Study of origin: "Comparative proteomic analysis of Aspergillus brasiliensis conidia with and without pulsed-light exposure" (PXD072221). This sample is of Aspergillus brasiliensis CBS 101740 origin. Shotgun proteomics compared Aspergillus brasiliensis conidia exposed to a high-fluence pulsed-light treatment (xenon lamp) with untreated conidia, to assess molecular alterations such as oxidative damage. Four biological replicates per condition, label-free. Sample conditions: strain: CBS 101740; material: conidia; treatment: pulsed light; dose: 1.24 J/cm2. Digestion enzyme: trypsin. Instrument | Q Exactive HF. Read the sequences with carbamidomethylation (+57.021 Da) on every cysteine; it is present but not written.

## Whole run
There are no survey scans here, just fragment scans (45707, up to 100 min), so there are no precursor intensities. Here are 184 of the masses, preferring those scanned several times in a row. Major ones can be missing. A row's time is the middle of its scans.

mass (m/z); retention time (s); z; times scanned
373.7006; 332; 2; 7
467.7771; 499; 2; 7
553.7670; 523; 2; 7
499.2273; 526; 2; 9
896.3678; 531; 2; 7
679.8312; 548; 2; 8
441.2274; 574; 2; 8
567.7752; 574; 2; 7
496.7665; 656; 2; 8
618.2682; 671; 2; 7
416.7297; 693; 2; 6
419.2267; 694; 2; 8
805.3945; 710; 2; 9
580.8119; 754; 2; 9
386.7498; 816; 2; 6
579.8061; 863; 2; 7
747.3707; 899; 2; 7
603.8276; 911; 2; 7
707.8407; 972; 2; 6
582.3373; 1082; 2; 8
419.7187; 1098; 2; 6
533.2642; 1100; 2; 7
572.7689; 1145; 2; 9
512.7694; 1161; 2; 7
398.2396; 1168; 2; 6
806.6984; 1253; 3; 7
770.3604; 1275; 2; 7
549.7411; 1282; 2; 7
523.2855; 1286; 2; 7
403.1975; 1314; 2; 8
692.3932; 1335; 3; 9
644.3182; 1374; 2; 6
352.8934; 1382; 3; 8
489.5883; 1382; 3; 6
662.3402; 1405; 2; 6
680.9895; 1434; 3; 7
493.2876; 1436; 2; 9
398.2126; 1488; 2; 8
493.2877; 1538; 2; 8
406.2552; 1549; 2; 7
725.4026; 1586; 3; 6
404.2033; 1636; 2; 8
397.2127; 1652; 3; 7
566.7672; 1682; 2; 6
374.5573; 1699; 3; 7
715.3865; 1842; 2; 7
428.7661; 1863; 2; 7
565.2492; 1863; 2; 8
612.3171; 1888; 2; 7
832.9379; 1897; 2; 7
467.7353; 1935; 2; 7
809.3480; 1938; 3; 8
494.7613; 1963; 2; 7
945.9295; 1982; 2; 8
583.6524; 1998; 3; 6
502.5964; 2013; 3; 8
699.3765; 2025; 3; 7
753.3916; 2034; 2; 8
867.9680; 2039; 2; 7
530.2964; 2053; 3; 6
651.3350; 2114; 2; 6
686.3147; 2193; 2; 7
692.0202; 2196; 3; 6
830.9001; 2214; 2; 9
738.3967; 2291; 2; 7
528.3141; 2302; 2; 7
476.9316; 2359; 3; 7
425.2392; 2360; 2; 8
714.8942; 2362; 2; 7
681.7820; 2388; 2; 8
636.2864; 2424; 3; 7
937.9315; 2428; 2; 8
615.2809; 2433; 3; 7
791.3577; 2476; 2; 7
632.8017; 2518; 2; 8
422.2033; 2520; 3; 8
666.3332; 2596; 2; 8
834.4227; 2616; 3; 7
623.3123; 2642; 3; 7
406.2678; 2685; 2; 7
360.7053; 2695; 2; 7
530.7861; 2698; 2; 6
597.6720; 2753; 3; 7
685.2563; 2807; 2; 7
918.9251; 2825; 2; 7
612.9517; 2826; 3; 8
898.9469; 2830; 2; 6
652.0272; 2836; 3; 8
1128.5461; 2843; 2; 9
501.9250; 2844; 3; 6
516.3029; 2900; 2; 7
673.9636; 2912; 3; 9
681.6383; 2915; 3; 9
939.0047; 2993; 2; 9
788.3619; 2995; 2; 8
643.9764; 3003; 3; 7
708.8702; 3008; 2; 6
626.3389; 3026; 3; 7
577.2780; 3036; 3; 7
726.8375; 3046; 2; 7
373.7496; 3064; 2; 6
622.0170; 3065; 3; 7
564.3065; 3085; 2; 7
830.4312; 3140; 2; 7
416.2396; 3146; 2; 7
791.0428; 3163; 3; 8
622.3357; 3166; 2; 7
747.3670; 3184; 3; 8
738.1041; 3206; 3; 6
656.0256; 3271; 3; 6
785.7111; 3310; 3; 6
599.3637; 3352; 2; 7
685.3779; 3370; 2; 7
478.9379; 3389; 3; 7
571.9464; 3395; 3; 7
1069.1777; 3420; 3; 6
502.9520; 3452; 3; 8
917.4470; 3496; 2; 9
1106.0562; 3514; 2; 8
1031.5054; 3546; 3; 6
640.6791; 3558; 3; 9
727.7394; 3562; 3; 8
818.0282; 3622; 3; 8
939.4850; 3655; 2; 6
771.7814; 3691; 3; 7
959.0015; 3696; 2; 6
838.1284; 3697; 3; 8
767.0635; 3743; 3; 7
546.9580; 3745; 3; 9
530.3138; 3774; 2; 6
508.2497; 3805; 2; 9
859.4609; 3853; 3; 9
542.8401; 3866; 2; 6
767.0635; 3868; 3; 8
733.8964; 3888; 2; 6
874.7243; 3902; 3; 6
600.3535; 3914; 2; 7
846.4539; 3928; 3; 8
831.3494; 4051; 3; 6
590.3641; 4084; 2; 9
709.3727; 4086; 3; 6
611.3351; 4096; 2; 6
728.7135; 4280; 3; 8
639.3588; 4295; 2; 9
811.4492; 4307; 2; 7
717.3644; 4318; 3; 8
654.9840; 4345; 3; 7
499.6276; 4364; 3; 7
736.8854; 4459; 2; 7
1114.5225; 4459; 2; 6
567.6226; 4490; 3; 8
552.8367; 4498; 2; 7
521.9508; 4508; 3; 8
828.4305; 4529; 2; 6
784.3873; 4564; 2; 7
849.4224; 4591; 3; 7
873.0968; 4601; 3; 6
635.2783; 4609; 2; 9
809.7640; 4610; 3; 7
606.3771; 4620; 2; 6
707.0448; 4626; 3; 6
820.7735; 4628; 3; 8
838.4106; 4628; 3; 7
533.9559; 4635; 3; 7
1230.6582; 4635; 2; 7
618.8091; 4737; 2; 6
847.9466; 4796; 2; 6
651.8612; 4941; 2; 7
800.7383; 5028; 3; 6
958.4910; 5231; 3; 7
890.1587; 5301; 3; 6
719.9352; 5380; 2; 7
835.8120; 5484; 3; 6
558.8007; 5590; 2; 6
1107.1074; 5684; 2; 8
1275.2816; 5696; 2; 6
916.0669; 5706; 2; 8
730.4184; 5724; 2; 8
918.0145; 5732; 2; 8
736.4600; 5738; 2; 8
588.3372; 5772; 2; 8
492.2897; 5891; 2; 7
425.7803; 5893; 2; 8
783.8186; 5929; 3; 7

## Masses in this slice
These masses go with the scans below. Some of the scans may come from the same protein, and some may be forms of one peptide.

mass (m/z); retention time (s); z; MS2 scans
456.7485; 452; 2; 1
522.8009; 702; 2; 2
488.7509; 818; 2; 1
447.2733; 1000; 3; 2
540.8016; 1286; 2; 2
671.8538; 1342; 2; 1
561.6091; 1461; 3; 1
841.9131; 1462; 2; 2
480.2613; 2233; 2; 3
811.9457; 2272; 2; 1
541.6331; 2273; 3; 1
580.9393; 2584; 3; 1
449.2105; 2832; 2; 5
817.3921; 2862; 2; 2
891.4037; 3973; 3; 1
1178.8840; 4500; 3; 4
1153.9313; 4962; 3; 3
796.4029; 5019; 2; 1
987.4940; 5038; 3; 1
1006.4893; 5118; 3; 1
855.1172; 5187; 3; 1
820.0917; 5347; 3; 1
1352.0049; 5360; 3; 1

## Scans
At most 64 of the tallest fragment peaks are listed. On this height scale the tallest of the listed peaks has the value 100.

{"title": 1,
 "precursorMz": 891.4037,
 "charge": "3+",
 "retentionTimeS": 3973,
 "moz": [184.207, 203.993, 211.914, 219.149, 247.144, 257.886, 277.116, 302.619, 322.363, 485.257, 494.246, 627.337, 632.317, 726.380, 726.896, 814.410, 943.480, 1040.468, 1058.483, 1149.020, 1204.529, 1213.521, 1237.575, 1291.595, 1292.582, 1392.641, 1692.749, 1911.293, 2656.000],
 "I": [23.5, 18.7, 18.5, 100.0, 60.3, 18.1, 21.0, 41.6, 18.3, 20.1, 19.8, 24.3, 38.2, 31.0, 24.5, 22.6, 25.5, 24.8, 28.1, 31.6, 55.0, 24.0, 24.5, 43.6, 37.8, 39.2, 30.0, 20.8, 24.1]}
Rank 1: no peptide assigned

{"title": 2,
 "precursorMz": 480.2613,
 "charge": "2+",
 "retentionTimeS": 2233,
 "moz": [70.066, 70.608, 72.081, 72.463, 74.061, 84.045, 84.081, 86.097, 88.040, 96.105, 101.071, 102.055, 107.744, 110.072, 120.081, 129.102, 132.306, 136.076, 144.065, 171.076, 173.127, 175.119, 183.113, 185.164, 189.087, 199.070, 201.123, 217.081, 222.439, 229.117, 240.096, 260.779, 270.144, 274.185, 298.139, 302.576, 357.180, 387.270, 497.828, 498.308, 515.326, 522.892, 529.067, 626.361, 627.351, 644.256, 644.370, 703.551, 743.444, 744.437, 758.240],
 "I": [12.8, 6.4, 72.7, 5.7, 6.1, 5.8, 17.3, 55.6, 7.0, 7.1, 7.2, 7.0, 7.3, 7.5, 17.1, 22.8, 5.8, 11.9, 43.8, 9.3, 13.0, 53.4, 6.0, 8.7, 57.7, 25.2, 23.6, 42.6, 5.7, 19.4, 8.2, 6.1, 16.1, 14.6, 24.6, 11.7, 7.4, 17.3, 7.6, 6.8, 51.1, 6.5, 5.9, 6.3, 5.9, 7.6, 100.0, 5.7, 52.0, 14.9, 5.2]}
Rank 1: DTVEQLVR
Match probability: 99%
Source protein: Uncharacterized protein (ASPBRDRAFT_197465, A0A1L9UGI8)
Fragment ions: 644.370 is y5+, 72.081 is imm V, 189.087 is a2+, 86.097 is imm L/I, 175.119 is y1+, 743.444 is y6+, 515.326 is y4+, 217.081 is b2+, 199.070 is b2-H2O+, 298.139 is b3-H2O+, 201.123 is internal-TV, 229.117 is internal-VE, 387.270 is y3+, 274.185 is y2+, 173.127 is internal-TV-CO, 101.071 is imm Q, 102.055 is imm E, 88.040 is a1+, 498.308 is y4-NH3+, 626.361 is y5-H2O+, 74.061 is imm T, 183.113 is internal-TV-H2O, 627.351 is y5-NH3+, 84.045 is imm E-H2O

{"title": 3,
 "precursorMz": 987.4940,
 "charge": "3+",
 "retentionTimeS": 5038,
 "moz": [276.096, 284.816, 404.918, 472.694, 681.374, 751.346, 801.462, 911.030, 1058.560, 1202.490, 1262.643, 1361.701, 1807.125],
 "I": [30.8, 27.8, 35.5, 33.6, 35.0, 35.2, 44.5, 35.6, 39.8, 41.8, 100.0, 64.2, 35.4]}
Rank 1: IGGDDESGDGANIVLSVVGFAADGQALKER
Match probability: 60%
Source protein: Uncharacterized protein (ASPBRDRAFT_197465, A0A1L9UGI8), if the peptide is right
Fragment ions: 1262.643 is y12+, 1361.701 is y13+, 801.462 is y7+, 1058.560 is y10+, 681.374 is y13++

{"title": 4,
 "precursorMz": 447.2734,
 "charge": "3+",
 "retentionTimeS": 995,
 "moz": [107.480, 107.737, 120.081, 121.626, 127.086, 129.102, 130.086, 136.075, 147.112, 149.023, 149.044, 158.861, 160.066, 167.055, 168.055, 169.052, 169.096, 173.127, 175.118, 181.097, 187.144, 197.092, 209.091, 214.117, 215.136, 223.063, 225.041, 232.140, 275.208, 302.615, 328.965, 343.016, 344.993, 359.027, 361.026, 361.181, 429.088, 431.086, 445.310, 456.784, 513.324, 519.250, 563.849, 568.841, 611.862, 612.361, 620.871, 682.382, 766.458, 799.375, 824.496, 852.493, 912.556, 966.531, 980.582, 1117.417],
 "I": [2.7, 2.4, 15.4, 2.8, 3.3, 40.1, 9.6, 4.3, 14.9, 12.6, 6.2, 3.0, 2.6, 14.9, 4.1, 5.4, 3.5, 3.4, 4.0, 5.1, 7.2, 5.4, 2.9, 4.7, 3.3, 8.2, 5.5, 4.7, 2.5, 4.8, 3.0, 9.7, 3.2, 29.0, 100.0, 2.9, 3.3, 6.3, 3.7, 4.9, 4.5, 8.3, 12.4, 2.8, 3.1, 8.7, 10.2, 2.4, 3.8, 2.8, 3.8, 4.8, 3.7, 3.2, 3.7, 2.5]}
Rank 1: VNTLVRPDGLKK
Match probability: 99%
Source protein: Large ribosomal subunit protein uL23 N-terminal domain-containing protein (ASPBRDRAFT_199197, A0A1L9UAS4)
Fragment ions: 129.102 is y1-H2O+, 147.112 is y1+, 563.849 is y10++, 620.871 is y11++, 130.086 is y1-NH3+, 612.361 is y11-NH3++, 197.092 is b2-NH3+, 456.784 is y8++, 214.117 is b2+, 513.324 is y9++, 912.556 is y8+, 445.310 is y4+, 611.862 is y11-H2O++, 275.208 is y2+

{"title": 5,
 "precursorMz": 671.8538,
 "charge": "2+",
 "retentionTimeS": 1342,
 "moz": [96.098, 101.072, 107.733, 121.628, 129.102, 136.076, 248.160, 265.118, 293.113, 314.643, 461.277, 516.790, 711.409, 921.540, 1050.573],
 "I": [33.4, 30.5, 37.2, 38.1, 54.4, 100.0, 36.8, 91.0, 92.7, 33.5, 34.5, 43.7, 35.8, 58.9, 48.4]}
Rank 1: YEEPIHQVVTK
Match probability: 90%
Source protein: FACT complex subunit POB3 (ASPBRDRAFT_175437, A0A1L9UL43)
Fragment ions: 136.076 is imm Y, 293.113 is b2+, 265.118 is a2+, 921.540 is y8+, 129.102 is y1-H2O+, 1050.573 is y9+, 516.790 is y9-H2O++, 248.160 is y2+, 711.409 is y6+, 461.277 is y8++

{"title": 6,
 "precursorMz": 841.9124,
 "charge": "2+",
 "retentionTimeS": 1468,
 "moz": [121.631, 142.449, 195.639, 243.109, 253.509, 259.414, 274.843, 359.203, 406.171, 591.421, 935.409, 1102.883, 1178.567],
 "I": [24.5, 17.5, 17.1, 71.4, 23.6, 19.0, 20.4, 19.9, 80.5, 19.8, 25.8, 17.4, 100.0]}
Rank 1: NQYVPGSGEGHALEPK
Match probability: 60%
Source protein: Uncharacterized protein (ASPBRDRAFT_197465, A0A1L9UGI8), if the peptide is right
Fragment ions: 1178.567 is y12+, 406.171 is b3+, 243.109 is b2+

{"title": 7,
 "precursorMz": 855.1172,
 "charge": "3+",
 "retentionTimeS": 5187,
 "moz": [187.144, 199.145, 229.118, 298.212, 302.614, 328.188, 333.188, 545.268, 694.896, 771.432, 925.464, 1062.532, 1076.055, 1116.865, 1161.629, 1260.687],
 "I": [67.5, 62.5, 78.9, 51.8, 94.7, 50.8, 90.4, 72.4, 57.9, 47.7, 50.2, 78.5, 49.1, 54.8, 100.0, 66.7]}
Rank 1: LDVLDDFDEIKVGVAYILPDGTR
Match probability: 90%
Source protein: Adenylosuccinate synthetase (ASPBRDRAFT_52378, A0A1L9URJ0)
Fragment ions: 1161.629 is y11+, 333.188 is y3+, 229.118 is b2+, 545.268 is y5+, 1260.687 is y12+, 694.896 is y13++, 328.188 is b3+, 771.432 is y7+

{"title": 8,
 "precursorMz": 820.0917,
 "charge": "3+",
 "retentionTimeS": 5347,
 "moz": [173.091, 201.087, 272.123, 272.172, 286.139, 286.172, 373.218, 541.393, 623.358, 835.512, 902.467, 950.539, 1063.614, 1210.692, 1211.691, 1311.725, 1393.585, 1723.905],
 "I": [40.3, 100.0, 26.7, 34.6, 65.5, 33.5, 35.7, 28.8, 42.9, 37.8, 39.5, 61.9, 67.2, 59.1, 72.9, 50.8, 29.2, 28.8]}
Rank 1: AEIGDVAGDTFATFLDVLHLTPR
Match probability: 90%
Source protein: FACT complex subunit POB3 (ASPBRDRAFT_175437, A0A1L9UL43)
Fragment ions: 201.087 is b2+, 1211.691 is y10+ M+1, 1063.614 is y9+, 286.139 is internal-IGD, 950.539 is y8+, 1210.692 is y10+, 1311.725 is y11+, 623.358 is y5+, 173.091 is a2+, 835.512 is y7+, 373.218 is y3+, 272.172 is y2+, 286.172 is a3+, 272.123 is internal-GDV

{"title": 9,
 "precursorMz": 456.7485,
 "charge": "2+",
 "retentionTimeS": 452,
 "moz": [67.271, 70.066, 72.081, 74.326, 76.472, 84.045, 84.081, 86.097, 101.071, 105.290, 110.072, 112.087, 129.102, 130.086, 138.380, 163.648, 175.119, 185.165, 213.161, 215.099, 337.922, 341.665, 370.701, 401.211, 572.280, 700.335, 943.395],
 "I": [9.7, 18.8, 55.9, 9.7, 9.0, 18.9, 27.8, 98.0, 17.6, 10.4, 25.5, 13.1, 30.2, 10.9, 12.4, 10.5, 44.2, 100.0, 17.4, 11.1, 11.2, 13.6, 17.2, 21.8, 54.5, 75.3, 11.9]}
Rank 1: VLQGNPER
Match probability: 95%
Source protein: Actin-related protein 2 (ASPBRDRAFT_671079, A0A1L9UPG0)
Fragment ions: 185.165 is a2+, 86.097 is imm L/I, 700.335 is y6+, 72.081 is imm V, 572.280 is y5+, 175.119 is y1+, 401.211 is y3+, 84.045 is imm E-H2O, 70.066 is imm P, 101.071 is imm Q, 213.161 is b2+, 341.665 is y6-H2O++, 112.087 is imm R-NH3

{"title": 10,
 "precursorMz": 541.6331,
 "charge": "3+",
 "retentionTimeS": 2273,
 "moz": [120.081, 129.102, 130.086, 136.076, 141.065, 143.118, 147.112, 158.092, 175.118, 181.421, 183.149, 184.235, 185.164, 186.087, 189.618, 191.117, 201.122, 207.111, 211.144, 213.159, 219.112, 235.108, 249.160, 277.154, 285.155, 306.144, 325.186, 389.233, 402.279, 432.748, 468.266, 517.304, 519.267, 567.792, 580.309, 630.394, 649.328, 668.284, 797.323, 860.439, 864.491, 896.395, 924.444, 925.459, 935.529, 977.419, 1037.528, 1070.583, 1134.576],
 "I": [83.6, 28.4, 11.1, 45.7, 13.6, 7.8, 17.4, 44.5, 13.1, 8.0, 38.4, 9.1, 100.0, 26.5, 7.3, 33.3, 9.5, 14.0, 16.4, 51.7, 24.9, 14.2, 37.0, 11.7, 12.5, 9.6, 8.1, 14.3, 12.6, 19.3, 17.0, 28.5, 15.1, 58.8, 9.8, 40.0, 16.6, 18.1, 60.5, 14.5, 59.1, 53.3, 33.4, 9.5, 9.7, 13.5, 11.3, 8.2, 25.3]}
Rank 1: VILYPLNTESAM(ox)KK
Match probability: 99%
Source protein: Large ribosomal subunit protein uL23 N-terminal domain-containing protein (ASPBRDRAFT_199197, A0A1L9UAS4)
Fragment ions: 185.164 is a2+, 567.792 is y10++, 213.159 is b2+, 136.076 is imm Y, 924.444 is y8+, 129.102 is y1-H2O+, 1134.576 is y10+, 147.112 is y1+, 649.328 is y11++, 519.267 is y9++, 1037.528 is y9+, 130.086 is y1-NH3+, 580.309 is y5+, 1070.583 is y10-CH4SO+, 325.186 is internal-PLN
Likely also present: FASFIDKVR (2+, m/z 541.80): 175.118 is y1+, 219.112 is b2+, 306.144 is b3+, 402.279 is y3+, 630.394 is y5+, 864.491 is y7+, 935.529 is y8+

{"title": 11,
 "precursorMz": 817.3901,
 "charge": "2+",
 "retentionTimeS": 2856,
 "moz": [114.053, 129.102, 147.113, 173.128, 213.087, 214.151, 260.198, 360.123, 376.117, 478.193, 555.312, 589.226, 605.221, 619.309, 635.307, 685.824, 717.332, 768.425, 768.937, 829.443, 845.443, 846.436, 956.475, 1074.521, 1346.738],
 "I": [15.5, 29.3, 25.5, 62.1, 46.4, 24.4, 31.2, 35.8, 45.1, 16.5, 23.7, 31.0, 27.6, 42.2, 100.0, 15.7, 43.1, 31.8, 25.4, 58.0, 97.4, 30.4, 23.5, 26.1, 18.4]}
Rank 1: no peptide assigned

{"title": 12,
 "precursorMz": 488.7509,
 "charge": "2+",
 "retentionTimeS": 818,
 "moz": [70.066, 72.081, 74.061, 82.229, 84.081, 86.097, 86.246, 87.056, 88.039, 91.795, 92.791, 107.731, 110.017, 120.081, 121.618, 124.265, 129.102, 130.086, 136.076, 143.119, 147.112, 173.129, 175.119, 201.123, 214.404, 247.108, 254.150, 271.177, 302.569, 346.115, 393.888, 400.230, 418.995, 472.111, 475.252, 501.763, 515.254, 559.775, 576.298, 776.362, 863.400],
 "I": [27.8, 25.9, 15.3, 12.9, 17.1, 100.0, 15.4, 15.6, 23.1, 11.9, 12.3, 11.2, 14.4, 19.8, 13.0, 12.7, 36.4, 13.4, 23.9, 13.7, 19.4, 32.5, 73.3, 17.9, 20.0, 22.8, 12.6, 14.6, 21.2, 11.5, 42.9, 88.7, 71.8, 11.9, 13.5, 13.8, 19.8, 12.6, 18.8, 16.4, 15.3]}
Rank 1: LSAETGVDGK
Match probability: 99%
Source protein: Transcription elongation factor SPT5 (ASPBRDRAFT_605513, A0A1L9UHM2)
Fragment ions: 86.097 is imm L/I, 129.102 is y1-H2O+, 173.129 is a2+, 72.081 is imm V, 88.039 is imm D, 147.112 is y1+, 576.298 is y6+, 201.123 is b2+, 84.081 is imm K-NH3, 74.061 is imm T, 863.400 is y9+, 475.252 is y5+, 130.086 is y1-NH3+, 254.150 is b3-H2O+

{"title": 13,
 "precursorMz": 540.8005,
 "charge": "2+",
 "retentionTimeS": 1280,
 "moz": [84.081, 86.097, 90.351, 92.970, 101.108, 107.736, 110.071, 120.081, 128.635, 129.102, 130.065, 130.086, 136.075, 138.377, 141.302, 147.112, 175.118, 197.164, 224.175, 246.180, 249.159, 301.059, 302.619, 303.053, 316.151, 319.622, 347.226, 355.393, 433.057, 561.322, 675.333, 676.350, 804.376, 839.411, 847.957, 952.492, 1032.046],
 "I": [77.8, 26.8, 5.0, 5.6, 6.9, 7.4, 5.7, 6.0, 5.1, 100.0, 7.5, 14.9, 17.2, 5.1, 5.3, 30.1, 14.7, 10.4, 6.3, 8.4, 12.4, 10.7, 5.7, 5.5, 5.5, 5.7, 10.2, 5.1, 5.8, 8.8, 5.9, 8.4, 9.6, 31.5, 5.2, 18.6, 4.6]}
Rank 1: KLYDVDTVK
Match probability: 99%
Source protein: Large ribosomal subunit protein uL23 N-terminal domain-containing protein (ASPBRDRAFT_199197, A0A1L9UAS4)
Fragment ions: 129.102 is y1-H2O+, 84.081 is imm K-NH3, 839.411 is y7+, 147.112 is y1+, 86.097 is imm L/I, 952.492 is y8+, 136.075 is imm Y, 130.086 is y1-NH3+, 347.226 is y3+, 561.322 is y5+, 676.350 is y6+, 246.180 is y2+, 101.108 is a1+, 224.175 is b2-H2O+, 316.151 is internal-VDT

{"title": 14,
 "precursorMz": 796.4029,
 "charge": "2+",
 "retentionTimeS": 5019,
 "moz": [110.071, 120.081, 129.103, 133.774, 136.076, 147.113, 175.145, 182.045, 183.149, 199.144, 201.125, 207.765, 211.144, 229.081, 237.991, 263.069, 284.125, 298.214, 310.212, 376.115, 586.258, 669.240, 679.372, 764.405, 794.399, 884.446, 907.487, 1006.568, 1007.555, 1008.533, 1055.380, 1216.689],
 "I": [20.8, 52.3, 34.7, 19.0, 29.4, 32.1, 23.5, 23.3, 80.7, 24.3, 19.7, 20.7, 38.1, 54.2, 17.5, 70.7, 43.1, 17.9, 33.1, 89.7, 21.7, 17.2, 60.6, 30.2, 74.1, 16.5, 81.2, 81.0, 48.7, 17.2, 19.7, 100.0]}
Rank 1: (ac)-ADM(ox)PIVLDGGTGFLK
Match probability: 99%
Source protein: Actin-related protein 2 (ASPBRDRAFT_671079, A0A1L9UPG0)
Fragment ions: 1216.689 is y12+, 376.115 is b3+, 907.487 is y9+, 1006.568 is y10+, 183.149 is internal-PI-CO, 794.399 is y8+, 263.069 is internal-DM(ox), 679.372 is y7+, 229.081 is b2+, 120.081 is imm F, 211.144 is internal-PI, 129.103 is y1-H2O+, 310.212 is internal-PIV, 147.113 is y1+, 764.405 is precursor-CH4SO++, 586.258 is b5+

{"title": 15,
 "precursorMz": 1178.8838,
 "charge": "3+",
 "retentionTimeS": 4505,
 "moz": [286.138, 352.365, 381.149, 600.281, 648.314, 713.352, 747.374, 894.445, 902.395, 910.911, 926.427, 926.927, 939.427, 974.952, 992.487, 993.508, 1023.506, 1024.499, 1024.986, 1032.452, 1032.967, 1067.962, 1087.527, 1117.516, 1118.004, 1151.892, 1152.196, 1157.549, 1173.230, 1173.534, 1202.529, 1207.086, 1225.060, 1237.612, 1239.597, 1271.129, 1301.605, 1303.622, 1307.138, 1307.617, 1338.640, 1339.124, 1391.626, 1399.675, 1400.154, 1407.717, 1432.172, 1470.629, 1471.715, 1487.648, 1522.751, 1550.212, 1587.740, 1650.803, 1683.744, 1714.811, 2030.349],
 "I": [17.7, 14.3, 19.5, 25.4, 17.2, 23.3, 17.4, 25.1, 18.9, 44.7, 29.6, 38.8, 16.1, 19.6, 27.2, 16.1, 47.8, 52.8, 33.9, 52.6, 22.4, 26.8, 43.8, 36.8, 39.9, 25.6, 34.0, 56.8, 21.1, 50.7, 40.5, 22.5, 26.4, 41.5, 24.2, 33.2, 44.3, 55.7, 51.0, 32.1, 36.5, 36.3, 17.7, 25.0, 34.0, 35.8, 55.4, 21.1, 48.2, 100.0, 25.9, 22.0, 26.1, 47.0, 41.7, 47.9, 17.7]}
Rank 1: none found

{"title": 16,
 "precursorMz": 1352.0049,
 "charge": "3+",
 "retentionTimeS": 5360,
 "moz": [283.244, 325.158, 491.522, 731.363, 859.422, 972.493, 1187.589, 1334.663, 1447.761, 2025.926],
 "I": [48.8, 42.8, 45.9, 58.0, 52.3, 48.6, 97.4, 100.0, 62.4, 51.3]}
Rank 1: FEAPECLFQPHLVDVDQPGIAELLFNTIQGADVDVR via the M+1 peak
Match probability: 55%
Source protein: Actin-related protein 2 (ASPBRDRAFT_671079, A0A1L9UPG0), if the peptide is right
Fragment ions: 1334.663 is y12+, 1187.589 is y11+, 1447.761 is y13+, 731.363 is y7+, 859.422 is y8+, 2025.926 is b17+, 972.493 is y9+

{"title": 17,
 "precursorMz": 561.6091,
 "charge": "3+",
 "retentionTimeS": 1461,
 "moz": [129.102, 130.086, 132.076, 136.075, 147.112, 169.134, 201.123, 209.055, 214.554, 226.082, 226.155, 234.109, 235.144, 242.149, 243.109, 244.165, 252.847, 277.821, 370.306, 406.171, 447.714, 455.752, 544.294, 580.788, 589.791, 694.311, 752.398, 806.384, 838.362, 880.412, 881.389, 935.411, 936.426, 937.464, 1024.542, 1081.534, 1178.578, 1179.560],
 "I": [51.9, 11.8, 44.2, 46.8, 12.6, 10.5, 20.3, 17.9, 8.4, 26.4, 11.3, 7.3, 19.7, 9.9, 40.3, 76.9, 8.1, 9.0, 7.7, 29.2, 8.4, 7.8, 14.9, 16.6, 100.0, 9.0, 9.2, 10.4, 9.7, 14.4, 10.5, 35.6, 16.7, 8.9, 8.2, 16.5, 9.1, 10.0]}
Rank 1: NQYVPGSGEGHALEPK
Match probability: 90%
Source protein: Uncharacterized protein (ASPBRDRAFT_197465, A0A1L9UGI8)
Fragment ions: 589.791 is y12++, 244.165 is y2+, 129.102 is y1-H2O+, 136.075 is imm Y, 243.109 is b2+, 406.171 is b3+, 226.082 is b2-NH3+, 580.788 is y12-H2O++, 1081.534 is y11+, 147.112 is y1+, 130.086 is y1-NH3+, 226.155 is y2-H2O+, 1178.578 is y12+, 937.464 is y9+

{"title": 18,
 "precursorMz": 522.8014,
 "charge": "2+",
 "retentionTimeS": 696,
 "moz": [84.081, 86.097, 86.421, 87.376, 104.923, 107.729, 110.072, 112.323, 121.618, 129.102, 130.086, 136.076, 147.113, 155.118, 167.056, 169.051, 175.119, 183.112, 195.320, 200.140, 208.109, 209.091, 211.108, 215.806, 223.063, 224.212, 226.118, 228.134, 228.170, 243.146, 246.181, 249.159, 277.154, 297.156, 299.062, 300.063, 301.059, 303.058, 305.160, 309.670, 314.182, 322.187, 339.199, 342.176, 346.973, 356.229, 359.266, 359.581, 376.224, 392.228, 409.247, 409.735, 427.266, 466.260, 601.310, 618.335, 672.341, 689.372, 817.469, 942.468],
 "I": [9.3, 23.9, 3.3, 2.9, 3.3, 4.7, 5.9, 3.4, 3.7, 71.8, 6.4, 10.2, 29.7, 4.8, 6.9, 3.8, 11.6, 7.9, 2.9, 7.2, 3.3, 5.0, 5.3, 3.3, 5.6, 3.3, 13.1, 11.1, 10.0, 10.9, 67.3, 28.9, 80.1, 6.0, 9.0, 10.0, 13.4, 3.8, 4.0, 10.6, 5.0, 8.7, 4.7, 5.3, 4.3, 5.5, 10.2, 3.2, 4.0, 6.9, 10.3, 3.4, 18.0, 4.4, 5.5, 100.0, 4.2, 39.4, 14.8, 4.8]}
Rank 1: LNKAPAQFR
Match probability: 99%
Source protein: Uncharacterized protein (ASPBRDRAFT_159519, A0A1L9UAI3)
Fragment ions: 618.335 is y5+, 689.372 is y6+, 86.097 is imm L/I, 427.266 is b4+, 817.469 is y7+, 175.119 is y1+, 228.134 is b2+, 309.670 is y5++, 84.081 is imm K-NH3, 322.187 is y2+, 200.140 is a2+, 297.156 is internal-PAQ, 356.229 is b3+, 601.310 is y5-NH3+, 211.108 is b2-NH3+, 314.182 is internal-NKA, 339.199 is b3-NH3+, 466.260 is y8++, 672.341 is y6-NH3+, 305.160 is y2-NH3+

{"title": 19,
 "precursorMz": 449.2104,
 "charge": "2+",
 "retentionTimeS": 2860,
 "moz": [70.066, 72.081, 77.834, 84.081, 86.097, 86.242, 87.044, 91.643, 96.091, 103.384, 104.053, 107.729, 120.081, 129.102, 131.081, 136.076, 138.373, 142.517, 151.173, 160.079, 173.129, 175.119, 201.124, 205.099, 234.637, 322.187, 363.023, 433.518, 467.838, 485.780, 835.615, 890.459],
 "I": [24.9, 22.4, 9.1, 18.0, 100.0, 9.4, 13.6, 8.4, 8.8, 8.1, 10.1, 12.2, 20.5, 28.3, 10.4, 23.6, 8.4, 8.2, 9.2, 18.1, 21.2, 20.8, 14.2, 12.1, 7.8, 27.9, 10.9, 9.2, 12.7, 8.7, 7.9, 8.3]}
Rank 1: no peptide assigned

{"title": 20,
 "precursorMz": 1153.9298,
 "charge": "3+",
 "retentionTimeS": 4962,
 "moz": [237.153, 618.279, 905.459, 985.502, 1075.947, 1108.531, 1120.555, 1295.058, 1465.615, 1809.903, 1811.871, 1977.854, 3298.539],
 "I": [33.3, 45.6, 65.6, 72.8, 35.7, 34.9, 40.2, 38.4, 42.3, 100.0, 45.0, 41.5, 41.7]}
Rank 1: STFATQLGLDLAPSFVPGTGDIAAAAPFHQTSIR via the M+2 peak
Match probability: 60%
Source protein: FAD/NAD(P)-binding domain-containing protein (ASPBRDRAFT_129665, A0A1L9UEP9), if the peptide is right
Fragment ions: 1809.903 is y18+, 985.502 is y8+, 905.459 is y18++, 618.279 is b6-H2O+, 1120.555 is y22++

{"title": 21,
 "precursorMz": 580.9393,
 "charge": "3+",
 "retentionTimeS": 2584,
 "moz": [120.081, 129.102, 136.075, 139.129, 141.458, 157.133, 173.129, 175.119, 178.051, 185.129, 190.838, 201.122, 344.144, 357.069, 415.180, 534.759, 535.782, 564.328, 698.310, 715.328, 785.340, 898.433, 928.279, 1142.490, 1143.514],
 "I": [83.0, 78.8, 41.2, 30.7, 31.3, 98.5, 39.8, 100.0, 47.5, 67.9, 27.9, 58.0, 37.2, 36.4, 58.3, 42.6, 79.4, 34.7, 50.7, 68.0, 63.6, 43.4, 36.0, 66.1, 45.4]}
Rank 1: LADDLAEDLSQEHER
Match probability: 99%
Source protein: Importin N-terminal domain-containing protein (ASPBRDRAFT_37109, A0A1L9V1T6)
Fragment ions: 175.119 is y1+, 157.133 is a2+, 185.129 is b2+, 1142.490 is y9+, 785.340 is y6+, 415.180 is b4+, 201.122 is internal-LS, 698.310 is y5+, 898.433 is y7+, 173.129 is internal-LS-CO, 344.144 is internal-DDL

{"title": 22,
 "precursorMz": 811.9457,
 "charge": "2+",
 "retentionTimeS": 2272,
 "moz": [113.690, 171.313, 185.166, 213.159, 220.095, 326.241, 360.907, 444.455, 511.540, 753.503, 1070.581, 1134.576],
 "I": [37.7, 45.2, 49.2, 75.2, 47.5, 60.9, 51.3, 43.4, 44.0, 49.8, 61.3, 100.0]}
Rank 1: VILYPLNTESAM(ox)KK
Match probability: 60%
Source protein: Large ribosomal subunit protein uL23 N-terminal domain-containing protein (ASPBRDRAFT_199197, A0A1L9UAS4), if the peptide is right
Fragment ions: 1134.576 is y10+, 213.159 is b2+, 1070.581 is y10-CH4SO+, 326.241 is b3+, 185.166 is a2+

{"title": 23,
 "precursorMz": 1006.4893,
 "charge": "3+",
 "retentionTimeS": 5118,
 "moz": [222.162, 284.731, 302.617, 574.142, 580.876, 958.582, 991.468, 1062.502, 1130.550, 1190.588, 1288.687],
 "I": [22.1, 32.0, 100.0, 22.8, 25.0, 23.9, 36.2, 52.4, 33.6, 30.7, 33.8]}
Rank 1: IDLNDGEWADLPN(deam)FLLQAASTGNKEER
Match probability: 25%
Lower-ranked matches: IDLN(deam)DGEWADLPNFLLQAASTGNKEER [25%]; IDLNDGEWADLPNFLLQAASTGNKEER via the M+1 peak [10%]
The extra dalton could be deamidation or an isotope peak.
Source protein: Importin N-terminal domain-containing protein (ASPBRDRAFT_37109, A0A1L9V1T6), if the peptide is right
Fragment ions for the leading candidate: 1062.502 is y10+, 991.468 is y9+, 1190.588 is y11+

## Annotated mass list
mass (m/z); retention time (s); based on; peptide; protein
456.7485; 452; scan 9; VLQGNPER; Actin-related protein 2 (A0A1L9UPG0)
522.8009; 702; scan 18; LNKAPAQFR; Uncharacterized protein (A0A1L9UAI3)
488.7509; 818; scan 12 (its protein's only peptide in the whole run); LSAETGVDGK; Transcription elongation factor SPT5 (A0A1L9UHM2) (rests on one peptide)
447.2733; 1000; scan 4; VNTLVRPDGLKK; Large ribosomal subunit protein uL23 N-terminal domain-containing protein (A0A1L9UAS4)
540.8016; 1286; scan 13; KLYDVDTVK; Large ribosomal subunit protein uL23 N-terminal domain-containing protein (A0A1L9UAS4)
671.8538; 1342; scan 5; YEEPIHQVVTK; FACT complex subunit POB3 (A0A1L9UL43)
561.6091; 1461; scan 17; NQYVPGSGEGHALEPK; Uncharacterized protein (A0A1L9UGI8)
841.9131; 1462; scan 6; NQYVPGSGEGHALEPK (uncertain); Uncharacterized protein (A0A1L9UGI8), if the peptide is right
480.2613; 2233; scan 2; DTVEQLVR; Uncharacterized protein (A0A1L9UGI8)
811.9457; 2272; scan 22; VILYPLNTESAM(ox)KK (uncertain); Large ribosomal subunit protein uL23 N-terminal domain-containing protein (A0A1L9UAS4), if the peptide is right
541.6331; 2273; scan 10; VILYPLNTESAM(ox)KK; Large ribosomal subunit protein uL23 N-terminal domain-containing protein (A0A1L9UAS4)
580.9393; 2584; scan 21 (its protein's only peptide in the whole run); LADDLAEDLSQEHER; Importin N-terminal domain-containing protein (A0A1L9V1T6) (rests on one peptide)
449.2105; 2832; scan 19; unlabelled; -
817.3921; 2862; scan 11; unlabelled; -
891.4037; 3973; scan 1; unlabelled; -
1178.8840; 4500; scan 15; unlabelled; -
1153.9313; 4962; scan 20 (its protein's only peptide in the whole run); STFATQLGLDLAPSFVPGTGDIAAAAPFHQTSIR via the M+2 peak (uncertain); FAD/NAD(P)-binding domain-containing protein (A0A1L9UEP9), if the peptide is right (rests on one peptide)
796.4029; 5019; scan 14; (ac)-ADM(ox)PIVLDGGTGFLK; Actin-related protein 2 (A0A1L9UPG0)
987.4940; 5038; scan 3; IGGDDESGDGANIVLSVVGFAADGQALKER (uncertain); Uncharacterized protein (A0A1L9UGI8), if the peptide is right
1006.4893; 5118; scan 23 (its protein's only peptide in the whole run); IDLNDGEWADLPN(deam)FLLQAASTGNKEER (only a guess); Importin N-terminal domain-containing protein (A0A1L9V1T6), if the peptide is right (rests on one peptide)
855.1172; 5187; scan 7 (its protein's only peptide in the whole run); LDVLDDFDEIKVGVAYILPDGTR; Adenylosuccinate synthetase (A0A1L9URJ0) (rests on one peptide)
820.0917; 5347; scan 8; AEIGDVAGDTFATFLDVLHLTPR; FACT complex subunit POB3 (A0A1L9UL43)
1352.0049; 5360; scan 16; FEAPECLFQPHLVDVDQPGIAELLFNTIQGADVDVR via the M+1 peak (uncertain); Actin-related protein 2 (A0A1L9UPG0), if the peptide is right

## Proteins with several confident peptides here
- Scans 2 and 17: 2 peptides of Uncharacterized protein (ASPBRDRAFT_197465, A0A1L9UGI8). These scans cover residues 193-208 and 216-223 of its 260 residues. Scans 3 and 6 may belong here too.
- Scans 4, 10 and 13: 3 peptides of Large ribosomal subunit protein uL23 N-terminal domain-containing protein (ASPBRDRAFT_199197, A0A1L9UAS4). These scans cover residues 73-86 and 112-132 of its 154 residues. Scan 22 may belong here too.
- Scans 5 and 8: 2 peptides of FACT complex subunit POB3 (ASPBRDRAFT_175437, A0A1L9UL43). These scans cover residues 227-249 and 344-354 of its 573 residues.
- Scans 9 and 14: 2 peptides of Actin-related protein 2 (ASPBRDRAFT_671079, A0A1L9UPG0). These scans cover residues 2-16 and 325-332 of its 388 residues. Scan 16 may belong here too.